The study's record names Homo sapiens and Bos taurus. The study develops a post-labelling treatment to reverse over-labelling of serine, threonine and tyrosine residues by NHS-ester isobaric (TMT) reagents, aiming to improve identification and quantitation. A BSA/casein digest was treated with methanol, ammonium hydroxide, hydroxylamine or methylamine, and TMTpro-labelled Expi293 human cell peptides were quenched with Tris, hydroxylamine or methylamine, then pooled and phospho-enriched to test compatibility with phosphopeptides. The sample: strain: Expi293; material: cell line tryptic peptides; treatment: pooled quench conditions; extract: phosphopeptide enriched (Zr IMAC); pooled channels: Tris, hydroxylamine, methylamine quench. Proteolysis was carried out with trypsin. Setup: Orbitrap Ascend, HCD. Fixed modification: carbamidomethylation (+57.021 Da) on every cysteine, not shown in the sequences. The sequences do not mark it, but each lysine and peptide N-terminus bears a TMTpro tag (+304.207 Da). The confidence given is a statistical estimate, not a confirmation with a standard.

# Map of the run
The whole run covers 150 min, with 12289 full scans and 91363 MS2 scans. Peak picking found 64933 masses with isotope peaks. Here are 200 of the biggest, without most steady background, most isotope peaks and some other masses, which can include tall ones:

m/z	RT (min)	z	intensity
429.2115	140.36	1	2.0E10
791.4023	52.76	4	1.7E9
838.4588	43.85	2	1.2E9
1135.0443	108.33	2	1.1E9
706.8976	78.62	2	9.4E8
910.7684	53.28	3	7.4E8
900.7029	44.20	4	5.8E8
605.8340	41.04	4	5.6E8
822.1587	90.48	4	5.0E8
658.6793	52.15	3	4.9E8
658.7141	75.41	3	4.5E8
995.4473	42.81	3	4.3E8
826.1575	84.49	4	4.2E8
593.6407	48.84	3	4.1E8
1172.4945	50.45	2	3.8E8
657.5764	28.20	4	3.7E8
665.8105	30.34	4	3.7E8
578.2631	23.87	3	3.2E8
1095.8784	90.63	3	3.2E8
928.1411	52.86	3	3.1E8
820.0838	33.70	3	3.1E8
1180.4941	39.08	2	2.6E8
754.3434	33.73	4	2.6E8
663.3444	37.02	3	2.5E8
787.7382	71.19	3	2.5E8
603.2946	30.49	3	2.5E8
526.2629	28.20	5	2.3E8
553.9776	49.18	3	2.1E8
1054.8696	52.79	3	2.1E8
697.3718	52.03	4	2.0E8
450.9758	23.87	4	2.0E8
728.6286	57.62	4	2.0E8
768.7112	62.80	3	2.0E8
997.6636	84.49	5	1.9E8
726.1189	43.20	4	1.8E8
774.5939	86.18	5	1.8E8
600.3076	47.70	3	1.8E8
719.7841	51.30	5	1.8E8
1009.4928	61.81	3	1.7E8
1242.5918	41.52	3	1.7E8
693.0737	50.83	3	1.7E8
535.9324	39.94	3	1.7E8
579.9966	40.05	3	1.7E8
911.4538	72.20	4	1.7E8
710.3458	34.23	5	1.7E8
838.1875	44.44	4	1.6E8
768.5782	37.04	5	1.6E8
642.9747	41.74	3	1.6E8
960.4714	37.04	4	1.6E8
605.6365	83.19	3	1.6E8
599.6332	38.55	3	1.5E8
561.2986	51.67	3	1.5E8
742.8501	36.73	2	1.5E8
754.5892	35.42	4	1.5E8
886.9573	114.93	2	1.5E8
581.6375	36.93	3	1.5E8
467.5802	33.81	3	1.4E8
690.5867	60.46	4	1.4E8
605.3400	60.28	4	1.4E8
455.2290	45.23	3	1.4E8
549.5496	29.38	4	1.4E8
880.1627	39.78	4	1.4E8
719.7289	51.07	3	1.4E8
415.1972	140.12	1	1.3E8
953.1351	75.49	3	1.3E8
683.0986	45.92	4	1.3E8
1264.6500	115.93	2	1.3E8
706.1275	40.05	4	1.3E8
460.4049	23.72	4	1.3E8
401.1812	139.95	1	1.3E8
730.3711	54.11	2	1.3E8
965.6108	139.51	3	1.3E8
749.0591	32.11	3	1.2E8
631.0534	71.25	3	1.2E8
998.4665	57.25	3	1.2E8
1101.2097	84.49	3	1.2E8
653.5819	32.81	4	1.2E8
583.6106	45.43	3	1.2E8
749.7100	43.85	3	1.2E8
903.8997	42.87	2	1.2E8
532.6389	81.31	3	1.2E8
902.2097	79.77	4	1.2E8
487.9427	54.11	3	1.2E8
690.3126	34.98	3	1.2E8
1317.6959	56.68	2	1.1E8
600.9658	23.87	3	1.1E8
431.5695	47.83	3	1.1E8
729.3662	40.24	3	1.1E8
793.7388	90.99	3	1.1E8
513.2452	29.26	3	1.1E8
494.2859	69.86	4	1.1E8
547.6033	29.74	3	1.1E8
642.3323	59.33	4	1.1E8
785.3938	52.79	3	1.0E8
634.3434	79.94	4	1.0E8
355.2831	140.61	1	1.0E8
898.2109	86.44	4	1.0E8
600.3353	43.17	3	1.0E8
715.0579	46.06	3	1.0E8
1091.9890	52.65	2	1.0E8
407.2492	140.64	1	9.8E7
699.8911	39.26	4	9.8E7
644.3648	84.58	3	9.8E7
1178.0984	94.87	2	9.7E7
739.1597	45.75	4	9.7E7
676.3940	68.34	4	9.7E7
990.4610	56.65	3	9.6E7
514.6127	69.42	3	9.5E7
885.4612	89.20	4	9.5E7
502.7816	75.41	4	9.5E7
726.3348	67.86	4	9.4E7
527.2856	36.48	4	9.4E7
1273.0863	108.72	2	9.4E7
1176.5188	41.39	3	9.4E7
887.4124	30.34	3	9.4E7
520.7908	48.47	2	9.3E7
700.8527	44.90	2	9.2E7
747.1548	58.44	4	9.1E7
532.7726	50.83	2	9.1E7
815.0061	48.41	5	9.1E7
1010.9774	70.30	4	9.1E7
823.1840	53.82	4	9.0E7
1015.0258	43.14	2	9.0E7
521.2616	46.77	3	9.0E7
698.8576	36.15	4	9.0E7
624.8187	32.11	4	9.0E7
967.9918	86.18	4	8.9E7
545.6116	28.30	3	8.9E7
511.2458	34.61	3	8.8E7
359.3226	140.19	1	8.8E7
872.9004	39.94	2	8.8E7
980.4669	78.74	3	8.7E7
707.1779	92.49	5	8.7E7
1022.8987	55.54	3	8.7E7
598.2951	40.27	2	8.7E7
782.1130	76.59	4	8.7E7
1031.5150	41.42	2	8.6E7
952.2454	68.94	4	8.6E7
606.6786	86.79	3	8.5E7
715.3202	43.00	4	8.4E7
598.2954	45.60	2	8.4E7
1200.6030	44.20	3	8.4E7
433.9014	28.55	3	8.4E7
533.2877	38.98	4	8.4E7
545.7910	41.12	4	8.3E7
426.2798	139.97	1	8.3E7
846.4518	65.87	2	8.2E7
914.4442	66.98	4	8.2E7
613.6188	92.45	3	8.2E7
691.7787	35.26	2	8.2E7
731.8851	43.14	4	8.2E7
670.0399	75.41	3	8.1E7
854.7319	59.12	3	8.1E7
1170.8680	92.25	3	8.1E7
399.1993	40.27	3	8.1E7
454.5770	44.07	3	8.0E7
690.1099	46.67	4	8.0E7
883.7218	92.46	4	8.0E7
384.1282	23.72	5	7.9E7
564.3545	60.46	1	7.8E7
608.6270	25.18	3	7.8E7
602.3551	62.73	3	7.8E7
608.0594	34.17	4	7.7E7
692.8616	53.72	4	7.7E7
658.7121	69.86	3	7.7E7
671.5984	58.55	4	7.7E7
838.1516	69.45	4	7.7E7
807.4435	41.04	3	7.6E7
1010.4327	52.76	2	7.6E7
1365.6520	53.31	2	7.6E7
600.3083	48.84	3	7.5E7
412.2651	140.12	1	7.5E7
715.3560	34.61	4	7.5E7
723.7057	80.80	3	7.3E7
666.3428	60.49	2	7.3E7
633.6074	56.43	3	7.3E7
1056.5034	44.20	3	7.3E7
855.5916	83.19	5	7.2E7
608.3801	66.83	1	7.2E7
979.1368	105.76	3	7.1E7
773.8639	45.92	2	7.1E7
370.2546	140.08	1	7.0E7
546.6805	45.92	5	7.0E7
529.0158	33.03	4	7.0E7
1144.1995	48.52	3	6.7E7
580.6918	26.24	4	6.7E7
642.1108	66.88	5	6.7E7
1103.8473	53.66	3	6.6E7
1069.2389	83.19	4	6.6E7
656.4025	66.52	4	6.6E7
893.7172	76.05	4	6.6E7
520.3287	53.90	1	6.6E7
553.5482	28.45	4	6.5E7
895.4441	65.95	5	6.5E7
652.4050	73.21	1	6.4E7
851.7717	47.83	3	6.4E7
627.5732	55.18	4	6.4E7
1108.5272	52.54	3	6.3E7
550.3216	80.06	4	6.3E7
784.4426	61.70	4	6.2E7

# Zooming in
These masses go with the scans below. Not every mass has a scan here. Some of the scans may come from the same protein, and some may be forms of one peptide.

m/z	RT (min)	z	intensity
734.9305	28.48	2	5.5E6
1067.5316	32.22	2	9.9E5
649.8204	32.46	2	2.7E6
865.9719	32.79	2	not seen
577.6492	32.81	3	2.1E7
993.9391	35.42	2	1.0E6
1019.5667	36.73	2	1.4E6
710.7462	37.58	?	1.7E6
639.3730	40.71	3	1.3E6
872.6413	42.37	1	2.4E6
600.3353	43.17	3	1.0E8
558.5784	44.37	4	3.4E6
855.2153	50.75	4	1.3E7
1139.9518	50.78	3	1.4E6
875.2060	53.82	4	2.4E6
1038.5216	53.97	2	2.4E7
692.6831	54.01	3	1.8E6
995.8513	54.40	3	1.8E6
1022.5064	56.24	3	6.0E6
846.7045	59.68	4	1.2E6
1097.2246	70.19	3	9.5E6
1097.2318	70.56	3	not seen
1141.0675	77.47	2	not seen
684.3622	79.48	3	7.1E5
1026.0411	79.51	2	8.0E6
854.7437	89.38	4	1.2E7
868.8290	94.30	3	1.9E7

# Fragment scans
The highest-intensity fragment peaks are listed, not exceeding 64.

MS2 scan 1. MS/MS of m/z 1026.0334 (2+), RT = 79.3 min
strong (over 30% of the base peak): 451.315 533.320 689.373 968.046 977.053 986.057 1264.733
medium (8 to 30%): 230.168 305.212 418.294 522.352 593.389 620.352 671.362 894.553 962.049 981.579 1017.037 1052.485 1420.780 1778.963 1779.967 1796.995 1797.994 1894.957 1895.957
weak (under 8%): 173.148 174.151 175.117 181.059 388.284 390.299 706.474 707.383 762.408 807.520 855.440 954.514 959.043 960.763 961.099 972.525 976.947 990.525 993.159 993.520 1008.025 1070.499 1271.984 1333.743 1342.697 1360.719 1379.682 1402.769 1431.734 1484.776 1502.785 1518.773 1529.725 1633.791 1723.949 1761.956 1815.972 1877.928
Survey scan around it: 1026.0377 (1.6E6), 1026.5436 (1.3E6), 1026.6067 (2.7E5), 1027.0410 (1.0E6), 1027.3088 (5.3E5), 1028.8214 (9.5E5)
Annotation: [(451.315, "y1 +K"), (522.352, "y2 +A"), (593.389, "y3 +A"), (706.474, "y4 +L"), (807.520, "y5 +T"), (894.553, "y6 +S"), (981.579, "y7 +S"), (1264.733, "y10 +PSV"), (1431.734, "y11 +S(ph)"), (1518.773, "y12 +S"), (1633.791, "y13 +D"), (418.294, "b1 +L"), (533.320, "b2 +D"), (620.352, "b3 +S"), (1070.499, "b7"), (1529.725, "b12"), (1333.743, "y11-H3PO4"), (1420.780, "y12-H3PO4"), (689.373, "b4-H3PO4"), (972.525, "b7-H3PO4"), (1052.485, "b7-H2O"), (1360.719, "b11-H3PO4"), (1502.785, "b13-H3PO4"), (390.299, "a1"), (977.053, "parent-H3PO4++"), (1017.037, "parent-H2O++"), (305.212, "whole tag")]
Candidate: LDSS(ph)PSVSSTLAAK [95%]
Protein: Treacle protein (TCOF1, Q13428)

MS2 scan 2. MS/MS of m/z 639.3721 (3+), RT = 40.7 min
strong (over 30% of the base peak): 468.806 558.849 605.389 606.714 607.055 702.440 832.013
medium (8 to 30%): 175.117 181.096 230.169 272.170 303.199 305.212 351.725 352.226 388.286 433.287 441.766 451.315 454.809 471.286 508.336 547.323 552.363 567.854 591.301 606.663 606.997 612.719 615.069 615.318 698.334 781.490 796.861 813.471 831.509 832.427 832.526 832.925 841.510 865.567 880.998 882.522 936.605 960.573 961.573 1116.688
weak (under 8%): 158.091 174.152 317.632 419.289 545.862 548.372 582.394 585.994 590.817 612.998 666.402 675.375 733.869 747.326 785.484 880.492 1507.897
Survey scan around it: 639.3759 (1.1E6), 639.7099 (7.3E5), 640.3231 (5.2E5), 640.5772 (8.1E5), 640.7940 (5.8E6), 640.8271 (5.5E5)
Annotation: [(451.315, "y1 +K"), (508.336, "y2 +G"), (605.389, "y3 +P"), (303.199, "y3++"), (702.440, "y4 +P"), (351.725, "y4++"), (865.567, "b3 +KGA"), (433.287, "b3++"), (936.605, "b4 +A"), (468.806, "b4++"), (785.484, "y5-H3PO4"), (882.522, "y6-H3PO4"), (441.766, "y6-H3PO4++"), (1116.688, "b6-H3PO4"), (558.849, "b6-H3PO4++"), (606.714, "parent-H3PO4+++"), (305.212, "whole tag")]
Candidate: KGAAPT(ph)PPGK [99%]
Protein: Treacle protein (TCOF1, Q13428)

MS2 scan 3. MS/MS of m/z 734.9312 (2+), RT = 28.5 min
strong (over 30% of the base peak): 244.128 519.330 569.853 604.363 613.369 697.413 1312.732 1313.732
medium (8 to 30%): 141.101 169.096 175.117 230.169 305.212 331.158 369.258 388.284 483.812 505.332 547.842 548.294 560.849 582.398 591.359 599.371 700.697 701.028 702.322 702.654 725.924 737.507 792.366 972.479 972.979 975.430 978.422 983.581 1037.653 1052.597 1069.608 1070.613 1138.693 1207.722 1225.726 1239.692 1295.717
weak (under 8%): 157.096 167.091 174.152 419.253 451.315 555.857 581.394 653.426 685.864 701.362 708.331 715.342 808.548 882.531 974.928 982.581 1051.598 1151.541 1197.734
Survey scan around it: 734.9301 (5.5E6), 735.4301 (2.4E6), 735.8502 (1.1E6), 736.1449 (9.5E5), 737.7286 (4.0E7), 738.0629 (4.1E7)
Annotation: [(244.128, "y3 +PAG"), (331.158, "y4 +S"), (737.507, "b1 +K"), (808.548, "b2 +A"), (1037.653, "b5 +GTA"), (519.330, "b5++"), (1138.693, "b6 +T"), (569.853, "b6++"), (1225.726, "b7 +S"), (613.369, "b7++"), (697.413, "b9++ +PA"), (560.849, "b6-H2O++"), (1207.722, "b7-H2O"), (604.363, "b7-H2O++"), (1197.734, "a7"), (725.924, "parent-H2O++"), (141.101, "int. PA-CO"), (169.096, "int. PA"), (305.212, "whole tag")]
Candidate: KAGTATSPAG [99%]
Protein: Treacle protein (TCOF1, Q13428)

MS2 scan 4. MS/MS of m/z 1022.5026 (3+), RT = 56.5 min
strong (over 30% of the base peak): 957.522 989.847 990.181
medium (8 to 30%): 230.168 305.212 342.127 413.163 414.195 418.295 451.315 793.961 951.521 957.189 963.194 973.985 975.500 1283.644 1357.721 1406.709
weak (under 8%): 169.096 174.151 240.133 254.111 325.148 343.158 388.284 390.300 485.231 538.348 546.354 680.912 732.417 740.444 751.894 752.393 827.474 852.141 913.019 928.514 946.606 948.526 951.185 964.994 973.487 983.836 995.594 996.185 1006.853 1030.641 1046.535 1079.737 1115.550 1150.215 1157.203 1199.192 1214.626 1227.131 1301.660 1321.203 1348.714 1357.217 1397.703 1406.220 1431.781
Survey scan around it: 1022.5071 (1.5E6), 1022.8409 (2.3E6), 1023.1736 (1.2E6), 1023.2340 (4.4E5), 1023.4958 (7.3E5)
Annotation: [(451.315, "y1 +K"), (538.348, "y2 +S"), (740.444, "y4 +TT"), (827.474, "y5 +S"), (928.514, "y6 +T"), (680.912, "y7++ +K"), (793.961, "y9++ +PE"), (418.295, "b1 +L"), (546.354, "b3 +GA"), (732.417, "b5 +GE"), (975.500, "b8 +GGE"), (1046.535, "b9 +A"), (1115.550, "b10-H3PO4"), (1214.626, "b11-H3PO4"), (390.300, "a1"), (989.847, "parent-H3PO4+++"), (948.526, "int. PEKTST"), (305.212, "whole tag"), (990.181, "parent-H3PO4+++ M+1")]
Candidate: LGAGEGGEAS(ph)VS(ph)PEKTSTTSK [99%]
Protein: Treacle protein (TCOF1, Q13428)

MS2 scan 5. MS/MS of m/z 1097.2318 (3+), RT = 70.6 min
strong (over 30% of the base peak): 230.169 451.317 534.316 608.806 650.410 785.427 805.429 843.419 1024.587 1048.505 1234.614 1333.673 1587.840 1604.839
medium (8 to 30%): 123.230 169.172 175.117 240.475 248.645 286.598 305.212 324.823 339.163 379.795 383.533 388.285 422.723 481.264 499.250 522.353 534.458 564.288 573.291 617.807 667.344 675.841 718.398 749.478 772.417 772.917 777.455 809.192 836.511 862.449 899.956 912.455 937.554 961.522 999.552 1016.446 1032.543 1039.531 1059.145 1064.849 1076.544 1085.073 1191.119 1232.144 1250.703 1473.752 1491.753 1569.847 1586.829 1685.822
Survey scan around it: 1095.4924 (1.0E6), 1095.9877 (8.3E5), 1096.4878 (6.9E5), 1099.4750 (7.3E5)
Annotation: [(451.317, "y1 +K"), (522.353, "y2 +A"), (650.410, "y3 +Q"), (749.478, "y4 +V"), (836.511, "y5 +S"), (937.554, "y6 +T"), (1024.587, "y7 +S"), (1685.822, "y13"), (843.419, "y13++"), (899.956, "y14++ +L"), (534.316, "b2 +TQ"), (718.398, "b4 +PS"), (805.429, "b5 +S"), (862.449, "b6 +G"), (961.522, "b7 +V"), (1076.544, "b8 +D"), (1234.614, "b10 +SA"), (1333.673, "b11 +V"), (1491.753, "b13 +GT"), (1604.839, "b14 +L"), (1587.840, "y13-H3PO4"), (1473.752, "b13-H2O"), (1586.829, "b14-H2O"), (305.212, "whole tag")]
Candidate: TQPSSGVDSAVGTLPATS(ph)PQSTSVQAK [85%]; or TQPSSGVDSAVGTLPAT(ph)SPQSTSVQAK [10%]
The peaks do not settle the modification site.
Protein: Treacle protein (TCOF1, Q13428)

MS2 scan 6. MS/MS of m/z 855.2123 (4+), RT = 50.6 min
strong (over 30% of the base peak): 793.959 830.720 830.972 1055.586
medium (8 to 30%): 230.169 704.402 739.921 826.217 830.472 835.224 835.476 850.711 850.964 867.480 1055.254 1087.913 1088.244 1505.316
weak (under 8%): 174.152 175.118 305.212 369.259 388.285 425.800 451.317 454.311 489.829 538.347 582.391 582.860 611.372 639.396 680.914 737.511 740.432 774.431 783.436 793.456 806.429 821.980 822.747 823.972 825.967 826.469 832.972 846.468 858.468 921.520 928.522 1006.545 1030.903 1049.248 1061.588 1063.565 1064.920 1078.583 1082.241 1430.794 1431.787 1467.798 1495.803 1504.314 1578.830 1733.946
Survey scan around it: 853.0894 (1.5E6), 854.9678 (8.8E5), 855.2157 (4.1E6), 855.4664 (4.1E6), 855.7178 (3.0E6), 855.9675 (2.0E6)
Compared with scan 4, this peptide measures about 352.33 Da heavier. Recurring here: scan 4's y1, y2, y6, y7++ and y9++.
Annotation: [(451.317, "y1 +K"), (538.347, "y2 +S"), (639.396, "y3 +T"), (928.522, "y6 +TST"), (680.914, "y7++ +K"), (793.959, "y9++ +PE"), (737.511, "b1 +K"), (369.259, "b1++"), (425.800, "b2++ +L"), (454.311, "b3++ +G"), (489.829, "b4++ +A"), (582.860, "b6++ +GE"), (611.372, "b7++ +G"), (704.402, "b9++ +GE"), (739.921, "b10++ +A"), (783.436, "b11++ +S"), (832.972, "b12++ +V"), (921.520, "y12-H3PO4++"), (1078.583, "y16-H3PO4++"), (774.431, "b11-H2O++"), (823.972, "b12-H2O++"), (1733.946, "b13-H3PO4"), (867.480, "b13-H3PO4++"), (830.720, "parent-H3PO4++++"), (850.711, "parent-H2O++++"), (850.964, "parent-NH3++++"), (305.212, "whole tag"), (830.972, "parent-H3PO4++++ M+1")]
Candidate: KLGAGEGGEASVS(ph)PEKTSTTSK [95%]
Protein: Treacle protein (TCOF1, Q13428)

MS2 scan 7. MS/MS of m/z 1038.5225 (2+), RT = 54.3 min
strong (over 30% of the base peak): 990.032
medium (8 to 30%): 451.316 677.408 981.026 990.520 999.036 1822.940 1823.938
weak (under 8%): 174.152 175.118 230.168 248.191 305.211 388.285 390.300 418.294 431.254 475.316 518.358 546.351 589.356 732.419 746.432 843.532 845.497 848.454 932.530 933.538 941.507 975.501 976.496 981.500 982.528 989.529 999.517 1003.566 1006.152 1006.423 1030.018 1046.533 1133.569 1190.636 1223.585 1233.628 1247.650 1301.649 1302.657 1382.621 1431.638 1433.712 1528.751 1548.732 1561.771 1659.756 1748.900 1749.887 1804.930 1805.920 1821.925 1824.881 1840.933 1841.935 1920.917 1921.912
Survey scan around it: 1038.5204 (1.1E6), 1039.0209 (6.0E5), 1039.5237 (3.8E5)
Relative to scan 4, this peptide measures about 989.46 Da lighter. Recurring here: scan 4's b1, b3, b5, b8, b9 and y1.
Annotation: [(451.316, "y1 +K"), (677.408, "y3 +PE"), (418.294, "b1 +L"), (475.316, "b2 +G"), (546.351, "b3 +A"), (732.419, "b5 +GE"), (975.501, "b8 +GGE"), (1046.533, "b9 +A"), (1133.569, "b10 +S"), (746.432, "y4-H3PO4"), (845.497, "y5-H3PO4"), (932.530, "y6-H3PO4"), (1003.566, "y7-H3PO4"), (1301.649, "b12-H3PO4"), (390.300, "a1"), (518.358, "a3"), (989.529, "parent-H3PO4++"), (1030.018, "parent-NH3++"), (305.211, "whole tag"), (976.496, "b8 M+1")]
Candidate: LGAGEGGEASVS(ph)PEK [99%]
Protein: Treacle protein (TCOF1, Q13428)

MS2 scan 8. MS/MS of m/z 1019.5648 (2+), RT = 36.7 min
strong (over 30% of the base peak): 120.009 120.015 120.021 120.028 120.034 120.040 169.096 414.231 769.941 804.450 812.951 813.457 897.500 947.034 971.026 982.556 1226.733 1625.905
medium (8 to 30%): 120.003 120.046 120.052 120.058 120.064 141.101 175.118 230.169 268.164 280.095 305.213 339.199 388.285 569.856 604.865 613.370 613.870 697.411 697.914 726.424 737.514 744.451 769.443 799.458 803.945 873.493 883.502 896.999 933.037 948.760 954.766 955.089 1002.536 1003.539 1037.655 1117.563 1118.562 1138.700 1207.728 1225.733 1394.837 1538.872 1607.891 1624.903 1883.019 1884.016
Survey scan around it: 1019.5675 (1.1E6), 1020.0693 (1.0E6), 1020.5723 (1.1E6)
Against scan 3, the neutral mass is about 569.27 Da heavier. The peaks in common include scan 3's b1, b5, b6, b7 and b9++.
Annotation: [(414.231, "y5"), (737.514, "b1 +K"), (1037.655, "b5"), (1138.700, "b6 +T"), (1225.733, "b7 +S"), (697.411, "b9++ +PA"), (769.443, "b11++ +GS"), (1624.903, "b12 +S"), (812.951, "b12++"), (896.999, "b14++ +PA"), (1207.728, "b7-H2O"), (1607.891, "b12-NH3"), (803.945, "b12-H2O++"), (804.450, "b12-NH3++"), (305.213, "whole tag"), (813.457, "b12++ M+1"), (1226.733, "b7 M+1")]
Candidate: KAGTATSPAGSSPAVAG [99%]
Protein: Treacle protein (TCOF1, Q13428)

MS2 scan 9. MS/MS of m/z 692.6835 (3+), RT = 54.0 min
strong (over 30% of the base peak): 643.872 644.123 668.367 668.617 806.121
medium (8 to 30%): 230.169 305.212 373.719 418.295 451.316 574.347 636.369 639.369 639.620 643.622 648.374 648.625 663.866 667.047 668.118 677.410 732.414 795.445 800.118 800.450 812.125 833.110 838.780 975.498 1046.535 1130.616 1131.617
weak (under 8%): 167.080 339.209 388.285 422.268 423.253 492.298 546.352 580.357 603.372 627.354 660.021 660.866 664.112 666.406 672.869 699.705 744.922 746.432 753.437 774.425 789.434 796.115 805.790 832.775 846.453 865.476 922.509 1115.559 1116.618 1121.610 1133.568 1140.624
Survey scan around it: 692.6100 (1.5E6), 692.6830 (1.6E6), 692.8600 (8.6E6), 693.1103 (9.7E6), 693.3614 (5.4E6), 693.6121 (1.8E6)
Same neutral mass as scan 7, in a different charge state and at about the same time. The peaks in common include that scan's b1, b3, b5, b8, b9, b10, y1 and y3.
Annotation: [(451.316, "y1 +K"), (580.357, "y2 +E"), (677.410, "y3 +P"), (339.209, "y3++"), (418.295, "b1 +L"), (546.352, "b3 +GA"), (603.372, "b4 +G"), (732.414, "b5 +E"), (789.434, "b6 +G"), (846.453, "b7 +G"), (975.498, "b8 +E"), (1046.535, "b9 +A"), (1133.568, "b10 +S"), (746.432, "y4-H3PO4"), (373.719, "y4-H3PO4++"), (423.253, "y5-H3PO4++"), (1115.559, "b10-H2O"), (660.021, "parent-H3PO4+++"), (305.212, "whole tag")]
Candidate: LGAGEGGEASVS(ph)PEK [99%]
Protein: Treacle protein (TCOF1, Q13428)

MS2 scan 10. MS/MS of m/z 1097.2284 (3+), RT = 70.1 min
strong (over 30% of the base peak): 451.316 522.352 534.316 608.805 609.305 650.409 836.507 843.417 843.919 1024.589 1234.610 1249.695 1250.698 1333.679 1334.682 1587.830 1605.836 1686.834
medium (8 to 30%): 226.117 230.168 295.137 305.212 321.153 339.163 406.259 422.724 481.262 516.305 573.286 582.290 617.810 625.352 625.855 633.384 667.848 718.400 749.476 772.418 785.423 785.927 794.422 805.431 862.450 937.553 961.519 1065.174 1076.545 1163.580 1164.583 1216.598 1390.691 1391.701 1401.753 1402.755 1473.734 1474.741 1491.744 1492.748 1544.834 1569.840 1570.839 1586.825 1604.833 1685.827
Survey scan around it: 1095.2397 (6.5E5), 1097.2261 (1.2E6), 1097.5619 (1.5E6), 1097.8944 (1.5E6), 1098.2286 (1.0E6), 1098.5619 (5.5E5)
The same precursor as scan 5. The peaks in common include scan 5's y2, y3, y4, y5, y6, y7, y13 and y13++.
Annotation: [(451.316, "y1 +K"), (522.352, "y2 +A"), (650.409, "y3 +Q"), (749.476, "y4 +V"), (836.507, "y5 +S"), (937.553, "y6 +T"), (1024.589, "y7 +S"), (1249.695, "y9 +PQ"), (625.352, "y9++"), (1685.827, "y13"), (843.417, "y13++"), (406.259, "b1 +T"), (534.316, "b2 +Q"), (718.400, "b4 +PS"), (805.431, "b5 +S"), (862.450, "b6 +G"), (961.519, "b7 +V"), (1076.545, "b8 +D"), (1163.580, "b9 +S"), (1234.610, "b10 +A"), (1333.679, "b11 +V"), (1390.691, "b12 +G"), (1491.744, "b13 +T"), (1604.833, "b14 +L"), (633.384, "y3-NH3"), (794.422, "y13-H3PO4++"), (516.305, "b2-H2O"), (1216.598, "b10-H2O"), (1473.734, "b13-H2O"), (1586.825, "b14-H2O"), (226.117, "int. QP"), (305.212, "whole tag"), (625.855, "y9++ M+1"), (843.919, "y13++ M+1"), (1164.583, "b9 M+1"), (1250.698, "y9 M+1"), (1334.682, "b11 M+1"), (1391.701, "b12 M+1"), (1474.741, "b13-H2O M+1"), (1492.748, "b13 M+1"), (1605.836, "b14 M+1"), (1686.834, "y13 M+1")]
Candidate: TQPSSGVDSAVGTLPATS(ph)PQSTSVQAK [90%]; or TQPSSGVDSAVGTLPAT(ph)SPQSTSVQAK [10%]
The peaks do not settle the modification site.
Protein: Treacle protein (TCOF1, Q13428)

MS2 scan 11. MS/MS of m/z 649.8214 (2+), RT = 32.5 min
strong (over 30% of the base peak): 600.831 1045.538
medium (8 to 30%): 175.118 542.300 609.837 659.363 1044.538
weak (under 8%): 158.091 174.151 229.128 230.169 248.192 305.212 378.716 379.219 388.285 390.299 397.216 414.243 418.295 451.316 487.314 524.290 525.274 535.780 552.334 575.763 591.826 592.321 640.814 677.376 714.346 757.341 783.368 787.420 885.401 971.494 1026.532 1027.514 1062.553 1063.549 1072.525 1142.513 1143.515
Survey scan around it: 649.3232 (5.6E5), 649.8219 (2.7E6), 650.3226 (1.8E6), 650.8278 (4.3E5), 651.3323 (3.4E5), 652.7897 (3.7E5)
Annotation: [(175.118, "y1 +R"), (414.243, "y4 +PAA"), (542.300, "y5 +Q"), (714.346, "y7 +GD"), (418.295, "b1 +L"), (757.341, "b4 +S(ph)GD"), (885.401, "b5 +Q"), (158.091, "y1-NH3"), (229.128, "y2-NH3"), (397.216, "y4-NH3"), (525.274, "y5-NH3"), (783.368, "y8-H3PO4"), (487.314, "b2-H3PO4"), (659.363, "b4-H3PO4"), (787.420, "b5-H3PO4"), (390.299, "a1"), (600.831, "parent-H3PO4++"), (640.814, "parent-H2O++"), (305.212, "whole tag")]
Candidate: LS(ph)GDQPAAR [99%]
Protein: Treacle protein (TCOF1, Q13428)

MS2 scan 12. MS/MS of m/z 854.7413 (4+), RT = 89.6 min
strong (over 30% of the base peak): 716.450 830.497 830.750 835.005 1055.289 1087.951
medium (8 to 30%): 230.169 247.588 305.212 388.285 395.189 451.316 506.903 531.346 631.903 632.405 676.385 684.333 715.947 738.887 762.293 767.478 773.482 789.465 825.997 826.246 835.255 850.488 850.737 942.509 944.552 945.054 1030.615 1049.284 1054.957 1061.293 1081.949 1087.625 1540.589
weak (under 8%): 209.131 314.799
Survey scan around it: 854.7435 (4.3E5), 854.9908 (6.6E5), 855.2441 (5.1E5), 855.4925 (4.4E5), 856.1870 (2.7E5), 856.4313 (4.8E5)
Annotation: [(451.316, "y1 +K"), (773.482, "y4 +PPQ"), (830.497, "y5 +G"), (631.903, "y6++ +K"), (715.947, "y8++ +PA"), (676.385, "b4"), (789.465, "b5 +I"), (1030.615, "b7 +LQ"), (767.478, "b9++ +AK"), (944.552, "b13-H3PO4++"), (850.488, "parent-NH3++++"), (305.212, "whole tag"), (632.405, "y6++ M+1"), (716.450, "y8++ M+1"), (850.737, "parent-NH3++++ M+1"), (945.054, "b13-H3PO4++ M+1")]
Candidate: SLGNILQAKPTSS(ph)PAKGPPQK [70%]; or SLGNILQAKPTS(ph)SPAKGPPQK [15%]; or anything else [15%]
The peaks do not settle the modification site.
Protein: Treacle protein (TCOF1, Q13428)

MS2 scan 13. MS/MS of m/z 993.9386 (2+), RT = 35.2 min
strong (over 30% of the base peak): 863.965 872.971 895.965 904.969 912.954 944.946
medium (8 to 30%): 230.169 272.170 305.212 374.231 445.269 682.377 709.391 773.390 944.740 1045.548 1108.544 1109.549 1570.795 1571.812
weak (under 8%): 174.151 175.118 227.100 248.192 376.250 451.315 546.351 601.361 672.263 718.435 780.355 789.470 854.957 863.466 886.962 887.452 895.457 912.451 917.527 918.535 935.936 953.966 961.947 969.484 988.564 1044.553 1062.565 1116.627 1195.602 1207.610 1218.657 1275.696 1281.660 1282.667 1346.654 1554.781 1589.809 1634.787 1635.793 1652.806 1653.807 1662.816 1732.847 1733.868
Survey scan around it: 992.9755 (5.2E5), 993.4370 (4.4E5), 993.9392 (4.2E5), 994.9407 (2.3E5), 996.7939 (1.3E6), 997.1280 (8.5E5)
Annotation: [(376.250, "b1 +A"), (546.351, "b3 +VA"), (718.435, "b5 +TA"), (789.470, "b6 +A"), (917.527, "b7 +Q"), (988.564, "b8 +A"), (1116.627, "b9 +Q"), (944.946, "parent-H3PO4++"), (305.212, "whole tag"), (918.535, "b7 M+1")]
Candidate: AVATAAQAQT(ph)GPEEDSG [55%]; or anything else [45%]
Protein: Treacle protein (TCOF1, Q13428), if the peptide is right

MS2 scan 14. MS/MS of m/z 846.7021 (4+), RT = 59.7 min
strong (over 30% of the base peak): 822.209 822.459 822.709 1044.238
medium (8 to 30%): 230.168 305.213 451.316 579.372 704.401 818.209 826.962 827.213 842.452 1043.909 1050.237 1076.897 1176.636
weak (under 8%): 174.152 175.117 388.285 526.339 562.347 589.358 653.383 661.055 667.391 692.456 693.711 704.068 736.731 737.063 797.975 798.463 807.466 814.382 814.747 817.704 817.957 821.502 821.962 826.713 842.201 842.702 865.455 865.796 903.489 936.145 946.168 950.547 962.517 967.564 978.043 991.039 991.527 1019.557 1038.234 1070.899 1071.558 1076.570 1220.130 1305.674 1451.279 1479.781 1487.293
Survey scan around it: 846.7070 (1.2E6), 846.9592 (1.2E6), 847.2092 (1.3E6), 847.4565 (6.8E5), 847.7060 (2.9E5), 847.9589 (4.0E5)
Annotation: [(451.316, "y1 +K"), (579.372, "y2 +Q"), (692.456, "y3 +L"), (821.502, "y4 +E"), (950.547, "y5 +E"), (1176.636, "y7 +PE"), (1305.674, "y8 +E"), (962.517, "y11++ +AKD"), (991.039, "y12++ +G"), (526.339, "b5++"), (693.711, "b12+++"), (736.731, "b13+++ +E"), (562.347, "y2-NH3"), (589.358, "b7-H3PO4++"), (653.383, "b8-H3PO4++"), (822.209, "parent-H3PO4++++"), (842.201, "parent-H2O++++"), (842.452, "parent-NH3++++"), (305.213, "whole tag"), (737.063, "b13+++ M+1"), (822.459, "parent-H3PO4++++ M+1"), (822.709, "parent-H3PO4++++ M+2"), (842.702, "parent-NH3++++ M+1")]
Candidate: GKGSLGS(ph)QGAKDEPEEELQK [90%]; or GKGS(ph)LGSQGAKDEPEEELQK [10%]
The peaks do not settle the modification site.
Protein: Treacle protein (TCOF1, Q13428)

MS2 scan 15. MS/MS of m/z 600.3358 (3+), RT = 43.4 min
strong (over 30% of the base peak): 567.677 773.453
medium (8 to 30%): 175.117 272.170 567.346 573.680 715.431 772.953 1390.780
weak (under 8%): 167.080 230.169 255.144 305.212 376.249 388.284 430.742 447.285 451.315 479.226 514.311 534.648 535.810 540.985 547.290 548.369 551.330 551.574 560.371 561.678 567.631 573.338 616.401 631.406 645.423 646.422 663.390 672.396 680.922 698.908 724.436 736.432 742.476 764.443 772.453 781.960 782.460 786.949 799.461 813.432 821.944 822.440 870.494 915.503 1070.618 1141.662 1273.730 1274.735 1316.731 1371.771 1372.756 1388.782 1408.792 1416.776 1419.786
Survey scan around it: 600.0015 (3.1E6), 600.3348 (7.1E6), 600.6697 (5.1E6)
Annotation: [(175.117, "y1 +R"), (272.170, "y2 +P"), (376.249, "b1 +A"), (447.285, "b2 +A"), (560.371, "b3 +L"), (631.406, "b4 +A"), (616.401, "b7++ +PAK"), (680.922, "b8++ +E"), (255.144, "y2-NH3"), (1070.618, "y7-H3PO4"), (535.810, "y7-H3PO4++"), (1141.662, "y8-H3PO4"), (663.390, "y10-H3PO4++"), (715.431, "b9-H3PO4++"), (567.677, "parent-H3PO4+++"), (305.212, "whole tag")]
Candidate: AALAPAKES(ph)PR [99%]
Protein: Treacle protein (TCOF1, Q13428)

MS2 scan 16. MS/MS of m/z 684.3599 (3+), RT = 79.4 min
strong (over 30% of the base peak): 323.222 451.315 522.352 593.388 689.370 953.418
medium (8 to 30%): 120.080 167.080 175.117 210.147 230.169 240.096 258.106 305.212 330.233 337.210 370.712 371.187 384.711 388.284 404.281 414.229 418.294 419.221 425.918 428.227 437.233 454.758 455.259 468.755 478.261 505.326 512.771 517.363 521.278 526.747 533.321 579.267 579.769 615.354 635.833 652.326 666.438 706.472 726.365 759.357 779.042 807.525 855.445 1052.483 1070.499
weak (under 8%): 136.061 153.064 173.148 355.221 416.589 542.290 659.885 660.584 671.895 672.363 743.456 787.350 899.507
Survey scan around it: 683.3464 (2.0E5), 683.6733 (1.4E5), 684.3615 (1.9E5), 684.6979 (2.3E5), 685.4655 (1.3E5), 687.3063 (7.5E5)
The same neutral mass as scan 1, in a different charge state and at about the same time. The peaks in common include scan 1's b1, b2, b7, y1, y2, y3, y4 and y5.
Annotation: [(451.315, "y1 +K"), (522.352, "y2 +A"), (593.388, "y3 +A"), (706.472, "y4 +L"), (807.525, "y5 +T"), (418.294, "b1 +L"), (533.321, "b2 +D"), (787.350, "b4 +SS(ph)"), (1070.499, "b7 +PSV"), (689.370, "b4-H3PO4"), (953.418, "b6-H2O"), (1052.483, "b7-H2O"), (505.326, "a2"), (759.357, "a4"), (371.187, "int. PSVS"), (305.212, "whole tag")]
Candidate: LDSS(ph)PSVSSTLAAK [75%]; or LDS(ph)SPSVSSTLAAK [20%]
The peaks do not settle the modification site.
Protein: Treacle protein (TCOF1, Q13428)

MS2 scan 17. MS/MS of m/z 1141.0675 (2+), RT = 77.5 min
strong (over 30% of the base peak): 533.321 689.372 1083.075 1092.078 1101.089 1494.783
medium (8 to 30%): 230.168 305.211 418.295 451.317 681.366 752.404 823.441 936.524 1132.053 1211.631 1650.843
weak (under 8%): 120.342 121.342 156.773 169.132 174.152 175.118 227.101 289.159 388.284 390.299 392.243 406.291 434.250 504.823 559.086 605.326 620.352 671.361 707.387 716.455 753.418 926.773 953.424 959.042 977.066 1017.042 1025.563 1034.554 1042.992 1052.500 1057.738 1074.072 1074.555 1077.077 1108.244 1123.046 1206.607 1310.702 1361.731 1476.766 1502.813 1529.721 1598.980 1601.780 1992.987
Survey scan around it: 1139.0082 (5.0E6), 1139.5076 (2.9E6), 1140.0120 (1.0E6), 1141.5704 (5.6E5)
Relative to scan 1, this peptide measures about 230.07 Da heavier. Recurring here: that scan's b1, b2, b3 and b12. Shifted by that mass: scan 1's y2 to 752.404 (y4 here), y3 to 823.441 (y5 here), y4 to 936.524 (y6 here), y7 to 1211.631 (y9 here), y10 to 1494.783 (y12 here).
Annotation: [(681.366, "y3 +KDD"), (752.404, "y4 +A"), (823.441, "y5 +A"), (936.524, "y6 +L"), (1211.631, "y9 +SST"), (1310.702, "y10 +V"), (1494.783, "y12 +PS"), (418.295, "b1 +L"), (533.321, "b2 +D"), (620.352, "b3 +S"), (1529.721, "b12"), (1017.042, "b14++ +AK"), (1074.555, "b15++ +D"), (1476.766, "y12-H2O"), (1650.843, "y14-H3PO4"), (689.372, "b4-H3PO4"), (953.424, "b6-H2O"), (1025.563, "b15-H3PO4++"), (390.299, "a1"), (1092.078, "parent-H3PO4++"), (1132.053, "parent-H2O++"), (305.211, "whole tag")]
Candidate: LDSS(ph)PSVSSTLAAKDD [98%]
Protein: Treacle protein (TCOF1, Q13428)

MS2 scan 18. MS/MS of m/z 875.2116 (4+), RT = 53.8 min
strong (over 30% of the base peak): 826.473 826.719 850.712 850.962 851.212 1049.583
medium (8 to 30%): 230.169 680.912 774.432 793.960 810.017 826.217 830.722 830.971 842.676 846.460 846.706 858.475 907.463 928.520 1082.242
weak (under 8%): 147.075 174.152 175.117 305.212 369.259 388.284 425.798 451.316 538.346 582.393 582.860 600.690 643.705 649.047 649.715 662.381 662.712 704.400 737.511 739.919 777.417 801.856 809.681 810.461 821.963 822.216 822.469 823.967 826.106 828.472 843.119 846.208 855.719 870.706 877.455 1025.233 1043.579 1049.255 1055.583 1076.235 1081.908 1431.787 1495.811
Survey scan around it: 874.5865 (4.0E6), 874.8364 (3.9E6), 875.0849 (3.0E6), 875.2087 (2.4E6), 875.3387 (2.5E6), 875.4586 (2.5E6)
Against scan 6, the neutral mass is about 80.00 Da heavier. Recurring here: that scan's b6++, b9++, b10++, y1, y2, y6, y7++ and y9++.
Annotation: [(451.316, "y1 +K"), (538.346, "y2 +S"), (928.520, "y6"), (680.912, "y7++ +K"), (793.960, "y9++ +PE"), (877.455, "y10++ +S(ph)"), (737.511, "b1 +K"), (369.259, "b1++"), (425.798, "b2++ +L"), (582.860, "b6++"), (704.400, "b9++ +GGE"), (739.919, "b10++ +A"), (828.472, "y10-H3PO4++"), (774.432, "b11-H3PO4++"), (823.967, "b12-H3PO4++"), (907.463, "b13-H3PO4++"), (850.712, "parent-H3PO4++++"), (870.706, "parent-H2O++++"), (305.212, "whole tag"), (850.962, "parent-H3PO4++++ M+1"), (851.212, "parent-H3PO4++++ M+2")]
Candidate: KLGAGEGGEAS(ph)VS(ph)PEKTSTTSK [99%]
Protein: Treacle protein (TCOF1, Q13428)

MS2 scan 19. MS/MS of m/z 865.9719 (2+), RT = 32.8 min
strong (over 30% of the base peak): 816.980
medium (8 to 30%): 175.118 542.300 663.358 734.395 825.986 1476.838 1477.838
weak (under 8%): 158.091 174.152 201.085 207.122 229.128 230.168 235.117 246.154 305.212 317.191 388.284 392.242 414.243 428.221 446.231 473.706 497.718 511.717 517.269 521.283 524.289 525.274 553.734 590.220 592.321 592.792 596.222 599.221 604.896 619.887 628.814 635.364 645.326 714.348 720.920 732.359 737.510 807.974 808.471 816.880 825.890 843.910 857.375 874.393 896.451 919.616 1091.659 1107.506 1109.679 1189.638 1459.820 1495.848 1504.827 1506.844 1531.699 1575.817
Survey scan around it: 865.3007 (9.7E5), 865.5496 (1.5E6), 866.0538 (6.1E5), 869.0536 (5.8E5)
Against scan 11, the neutral mass is about 432.30 Da heavier. Recurring here: scan 11's y1, y4, y5 and y7. Moved by the same mass: that scan's b4 to 1189.638 (b5 here).
Annotation: [(175.118, "y1 +R"), (246.154, "y2 +A"), (317.191, "y3 +A"), (414.243, "y4 +P"), (542.300, "y5 +Q"), (714.348, "y7 +GD"), (497.718, "y9++ +LS(ph)"), (737.510, "b1 +K"), (1189.638, "b5"), (158.091, "y1-NH3"), (229.128, "y2-NH3"), (525.274, "y5-NH3"), (896.451, "y9-H3PO4"), (919.616, "b3-H3PO4"), (1091.659, "b5-H3PO4"), (734.395, "b8-H2O++"), (816.980, "parent-H3PO4++"), (305.212, "whole tag")]
Candidate: KLS(ph)GDQPAAR [99%]
Protein: Treacle protein (TCOF1, Q13428)

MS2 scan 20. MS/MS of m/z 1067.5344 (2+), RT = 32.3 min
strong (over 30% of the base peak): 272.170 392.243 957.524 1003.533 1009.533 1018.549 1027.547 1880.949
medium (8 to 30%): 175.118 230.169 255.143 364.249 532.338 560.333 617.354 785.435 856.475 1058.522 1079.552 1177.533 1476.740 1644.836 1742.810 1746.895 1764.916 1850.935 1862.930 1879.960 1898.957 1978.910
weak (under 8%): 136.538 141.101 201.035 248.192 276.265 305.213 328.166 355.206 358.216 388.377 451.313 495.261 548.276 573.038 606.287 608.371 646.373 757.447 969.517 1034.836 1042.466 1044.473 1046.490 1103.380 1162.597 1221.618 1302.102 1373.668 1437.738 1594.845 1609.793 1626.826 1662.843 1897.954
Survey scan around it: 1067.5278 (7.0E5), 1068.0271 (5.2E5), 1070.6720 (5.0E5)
Annotation: [(175.118, "y1 +R"), (272.170, "y2 +P"), (1177.533, "y11"), (1742.810, "y18"), (392.243, "b1 +S"), (560.333, "b3 +PA"), (617.354, "b4 +G"), (785.435, "b6 +PA"), (856.475, "b7 +A"), (957.524, "b8 +T"), (1594.845, "b15"), (255.143, "y2-NH3"), (355.206, "y3-H3PO4"), (1079.552, "y11-H3PO4"), (1476.740, "y16-H3PO4"), (1644.836, "y18-H3PO4"), (1764.916, "b17-H3PO4"), (364.249, "a1"), (532.338, "a3"), (757.447, "a6"), (1018.549, "parent-H3PO4++"), (1058.522, "parent-H2O++"), (305.213, "whole tag")]
Candidate: SPAGPAATPAQAQAAST(ph)PR [98%]
Protein: Treacle protein (TCOF1, Q13428)

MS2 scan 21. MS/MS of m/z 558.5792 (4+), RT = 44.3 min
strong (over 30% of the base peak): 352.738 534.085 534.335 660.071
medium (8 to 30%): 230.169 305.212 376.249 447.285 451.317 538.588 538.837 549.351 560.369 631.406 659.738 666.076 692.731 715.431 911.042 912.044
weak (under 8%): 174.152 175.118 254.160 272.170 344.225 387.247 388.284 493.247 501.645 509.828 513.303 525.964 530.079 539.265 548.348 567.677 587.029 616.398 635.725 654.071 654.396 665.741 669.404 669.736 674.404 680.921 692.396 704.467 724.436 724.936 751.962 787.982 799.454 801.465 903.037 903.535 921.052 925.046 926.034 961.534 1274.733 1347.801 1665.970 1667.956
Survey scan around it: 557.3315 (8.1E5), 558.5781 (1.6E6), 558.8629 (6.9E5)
Compared with scan 15, this peptide measures about 432.30 Da heavier. Shared peaks include scan 15's b1, b2, b3, b4, b7++ and b8++. Shifted by that mass: that scan's y2 to 704.467 (y3 here).
Annotation: [(451.317, "y1 +K"), (704.467, "y3 +PR"), (352.738, "y3++"), (376.249, "b1 +A"), (447.285, "b2 +A"), (560.369, "b3 +L"), (631.406, "b4 +A"), (616.398, "b7++ +PAK"), (680.921, "b8++ +E"), (344.225, "y3-NH3++"), (387.247, "y4-H3PO4++"), (751.962, "y8-H3PO4++"), (715.431, "b9-H3PO4++"), (534.085, "parent-H3PO4++++"), (305.212, "whole tag"), (534.335, "parent-H3PO4++++ M+1")]
Candidate: AALAPAKES(ph)PRK [99%]
Protein: Treacle protein (TCOF1, Q13428)

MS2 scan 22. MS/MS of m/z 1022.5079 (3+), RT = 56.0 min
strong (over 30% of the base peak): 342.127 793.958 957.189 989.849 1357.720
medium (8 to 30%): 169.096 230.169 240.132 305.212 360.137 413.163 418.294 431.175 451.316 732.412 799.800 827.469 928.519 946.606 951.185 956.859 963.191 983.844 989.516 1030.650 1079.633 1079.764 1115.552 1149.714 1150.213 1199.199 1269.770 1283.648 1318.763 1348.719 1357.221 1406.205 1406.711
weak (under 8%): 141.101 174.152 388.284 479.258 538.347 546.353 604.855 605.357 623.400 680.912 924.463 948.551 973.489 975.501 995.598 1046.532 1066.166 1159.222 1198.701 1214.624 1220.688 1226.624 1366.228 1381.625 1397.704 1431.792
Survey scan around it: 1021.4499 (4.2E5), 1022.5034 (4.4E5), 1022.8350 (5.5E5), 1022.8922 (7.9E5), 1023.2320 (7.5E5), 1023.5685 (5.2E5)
The same precursor as scan 4 and at about the same time. The peaks in common include scan 4's b8, b9, y1, y2, y5, y6, y7++ and y9++.
Annotation: [(451.316, "y1 +K"), (538.347, "y2 +S"), (827.469, "y5 +STT"), (928.519, "y6 +T"), (680.912, "y7++ +K"), (793.958, "y9++ +PE"), (418.294, "b1 +L"), (546.353, "b3 +GA"), (732.412, "b5 +GE"), (975.501, "b8 +GGE"), (1046.532, "b9 +A"), (1115.552, "b10-H3PO4"), (1214.624, "b11-H3PO4"), (1381.625, "b12-H3PO4"), (989.849, "parent-H3PO4+++"), (305.212, "whole tag")]
Candidate: LGAGEGGEAS(ph)VS(ph)PEKTSTTSK [99%]
Protein: Treacle protein (TCOF1, Q13428)

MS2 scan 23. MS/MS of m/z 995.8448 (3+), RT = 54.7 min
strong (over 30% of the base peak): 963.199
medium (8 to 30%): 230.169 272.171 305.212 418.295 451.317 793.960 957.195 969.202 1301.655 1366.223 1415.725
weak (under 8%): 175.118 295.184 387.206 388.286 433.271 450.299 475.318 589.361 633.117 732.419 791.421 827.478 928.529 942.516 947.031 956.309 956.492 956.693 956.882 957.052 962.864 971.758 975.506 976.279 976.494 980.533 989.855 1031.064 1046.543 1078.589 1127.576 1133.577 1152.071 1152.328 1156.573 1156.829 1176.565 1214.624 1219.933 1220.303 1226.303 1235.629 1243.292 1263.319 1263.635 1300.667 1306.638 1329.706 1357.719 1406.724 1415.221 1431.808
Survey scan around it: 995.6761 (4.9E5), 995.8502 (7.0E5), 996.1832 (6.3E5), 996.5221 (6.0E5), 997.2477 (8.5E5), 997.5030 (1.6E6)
Compared with scan 4, the neutral mass is about 79.97 Da lighter. Shared peaks include scan 4's b1, b5, b8, b9, y1, y5, y6 and y9++.
Annotation: [(451.317, "y1 +K"), (827.478, "y5"), (928.529, "y6 +T"), (793.960, "y9++ +PEK"), (1127.576, "y16++"), (418.295, "b1 +L"), (475.318, "b2 +G"), (732.419, "b5 +AGE"), (975.506, "b8 +GGE"), (1046.543, "b9 +A"), (1133.577, "b10 +S"), (957.052, "y13-H3PO4++"), (1078.589, "y16-H3PO4++"), (1214.624, "b11-H2O"), (1301.655, "b12-H3PO4"), (980.533, "b15-H3PO4++"), (1031.064, "b16-H3PO4++"), (963.199, "parent-H3PO4+++"), (989.855, "parent-H2O+++"), (305.212, "whole tag")]
Candidate: LGAGEGGEASVS(ph)PEKTSTTSK [95%]
Protein: Treacle protein (TCOF1, Q13428)

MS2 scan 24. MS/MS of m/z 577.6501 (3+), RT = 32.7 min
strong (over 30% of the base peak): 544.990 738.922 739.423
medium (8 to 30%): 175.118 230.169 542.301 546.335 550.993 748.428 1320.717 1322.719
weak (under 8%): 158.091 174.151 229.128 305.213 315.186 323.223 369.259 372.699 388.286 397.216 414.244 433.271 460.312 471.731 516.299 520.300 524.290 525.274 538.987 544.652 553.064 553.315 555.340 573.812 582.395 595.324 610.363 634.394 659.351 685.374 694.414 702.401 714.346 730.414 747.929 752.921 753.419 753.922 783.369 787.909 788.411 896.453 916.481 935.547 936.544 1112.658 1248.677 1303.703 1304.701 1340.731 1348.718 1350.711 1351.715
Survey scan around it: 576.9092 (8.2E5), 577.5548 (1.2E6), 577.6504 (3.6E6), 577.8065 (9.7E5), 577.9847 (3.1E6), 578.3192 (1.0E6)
Same neutral mass as scan 19, in a different charge state and at about the same time. Recurring here: scan 19's y1, y4, y5 and y7.
Annotation: [(175.118, "y1 +R"), (414.244, "y4 +PAA"), (542.301, "y5 +Q"), (714.346, "y7 +GD"), (369.259, "b1++ +K"), (595.324, "b5++"), (659.351, "b6++ +Q"), (158.091, "y1-NH3"), (229.128, "y2-NH3"), (397.216, "y4-NH3"), (525.274, "y5-NH3"), (783.369, "y8-H3PO4"), (896.453, "y9-H3PO4"), (460.312, "b3-H3PO4++"), (546.335, "b5-H3PO4++"), (610.363, "b6-H3PO4++"), (694.414, "b8-H3PO4++"), (544.990, "parent-H3PO4+++"), (305.213, "whole tag")]
Candidate: KLS(ph)GDQPAAR [99%]
Protein: Treacle protein (TCOF1, Q13428)

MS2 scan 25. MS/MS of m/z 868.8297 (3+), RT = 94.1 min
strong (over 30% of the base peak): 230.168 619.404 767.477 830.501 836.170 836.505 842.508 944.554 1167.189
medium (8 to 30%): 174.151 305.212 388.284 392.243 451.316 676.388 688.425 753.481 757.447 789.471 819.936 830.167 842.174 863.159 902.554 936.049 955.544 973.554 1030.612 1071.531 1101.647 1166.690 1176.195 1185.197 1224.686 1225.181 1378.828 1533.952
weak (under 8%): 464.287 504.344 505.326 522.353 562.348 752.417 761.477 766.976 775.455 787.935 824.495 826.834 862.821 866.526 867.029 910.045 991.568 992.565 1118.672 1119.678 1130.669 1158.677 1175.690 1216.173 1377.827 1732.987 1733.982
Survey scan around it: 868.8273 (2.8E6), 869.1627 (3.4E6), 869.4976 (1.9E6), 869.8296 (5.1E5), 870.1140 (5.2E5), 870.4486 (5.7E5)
Annotation: [(451.316, "y1 +K"), (522.353, "y2 +A"), (619.404, "y3 +P"), (1071.531, "y7"), (752.417, "y8++ +K"), (787.935, "y9++ +A"), (392.243, "b1 +S"), (505.326, "b2 +L"), (562.348, "b3 +G"), (676.388, "b4 +N"), (789.471, "b5 +I"), (902.554, "b6 +L"), (1030.612, "b7 +Q"), (1101.647, "b8 +A"), (1533.952, "b9 +K"), (767.477, "b9++"), (866.526, "b11++ +PT"), (910.045, "b12++ +S"), (504.344, "y2-H2O"), (688.425, "y4-H3PO4"), (775.455, "y5-H3PO4"), (973.554, "y7-H3PO4"), (944.554, "b13-H3PO4++"), (761.477, "a5"), (836.170, "parent-H3PO4+++"), (862.821, "parent-H2O+++"), (863.159, "parent-NH3+++"), (305.212, "whole tag"), (836.505, "parent-H3PO4+++ M+1"), (867.029, "b11++ M+1")]
Candidate: SLGNILQAKPTSS(ph)PAK [98%]
Protein: Treacle protein (TCOF1, Q13428)

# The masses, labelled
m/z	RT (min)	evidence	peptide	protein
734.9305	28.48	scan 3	KAGTATSPAG	TCOF1
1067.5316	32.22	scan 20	SPAGPAATPAQAQAAST(ph)PR	TCOF1
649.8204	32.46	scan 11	LS(ph)GDQPAAR	TCOF1
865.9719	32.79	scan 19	KLS(ph)GDQPAAR	TCOF1
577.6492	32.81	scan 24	KLS(ph)GDQPAAR	TCOF1
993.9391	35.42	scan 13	AVATAAQAQT(ph)GPEEDSG (uncertain)	TCOF1, if the peptide is right
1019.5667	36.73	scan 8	KAGTATSPAGSSPAVAG	TCOF1
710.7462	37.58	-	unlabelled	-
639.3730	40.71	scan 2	KGAAPT(ph)PPGK	TCOF1
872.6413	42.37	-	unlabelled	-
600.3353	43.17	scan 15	AALAPAKES(ph)PR	TCOF1
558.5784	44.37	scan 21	AALAPAKES(ph)PRK	TCOF1
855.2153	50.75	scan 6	KLGAGEGGEASVS(ph)PEKTSTTSK	TCOF1
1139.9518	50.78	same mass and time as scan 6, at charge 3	KLGAGEGGEASVS(ph)PEKTSTTSK	TCOF1
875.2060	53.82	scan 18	KLGAGEGGEAS(ph)VS(ph)PEKTSTTSK	TCOF1
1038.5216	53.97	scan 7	LGAGEGGEASVS(ph)PEK	TCOF1
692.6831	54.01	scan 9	LGAGEGGEASVS(ph)PEK	TCOF1
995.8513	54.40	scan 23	LGAGEGGEASVS(ph)PEKTSTTSK	TCOF1
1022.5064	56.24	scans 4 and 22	LGAGEGGEAS(ph)VS(ph)PEKTSTTSK	TCOF1
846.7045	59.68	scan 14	GKGSLGS(ph)QGAKDEPEEELQK (site uncertain)	TCOF1
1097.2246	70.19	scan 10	TQPSSGVDSAVGTLPATS(ph)PQSTSVQAK (site uncertain)	TCOF1
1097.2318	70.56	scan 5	TQPSSGVDSAVGTLPATS(ph)PQSTSVQAK (site uncertain)	TCOF1
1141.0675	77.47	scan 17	LDSS(ph)PSVSSTLAAKDD	TCOF1
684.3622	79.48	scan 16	LDSS(ph)PSVSSTLAAK (site uncertain)	TCOF1
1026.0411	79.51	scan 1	LDSS(ph)PSVSSTLAAK	TCOF1
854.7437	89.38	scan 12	SLGNILQAKPTSS(ph)PAKGPPQK (site uncertain)	TCOF1
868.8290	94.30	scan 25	SLGNILQAKPTSS(ph)PAK	TCOF1

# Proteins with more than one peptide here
- Scans 1, 2, 3, 4, 5, 6, 7, 8, 9, 10, 11, 12, 14, 15, 16, 17, 18, 19, 20, 21, 22, 23, 24 and 25: 17 peptides of Treacle protein (TCOF1, Q13428). These scans cover residues 571-591, 668-684, 898-918, 967-985, 1094-1120, 1225-1240, 1348-1357, 1366-1387 and 1404-1423 of its 1488 residues. Scan 13 may belong here too.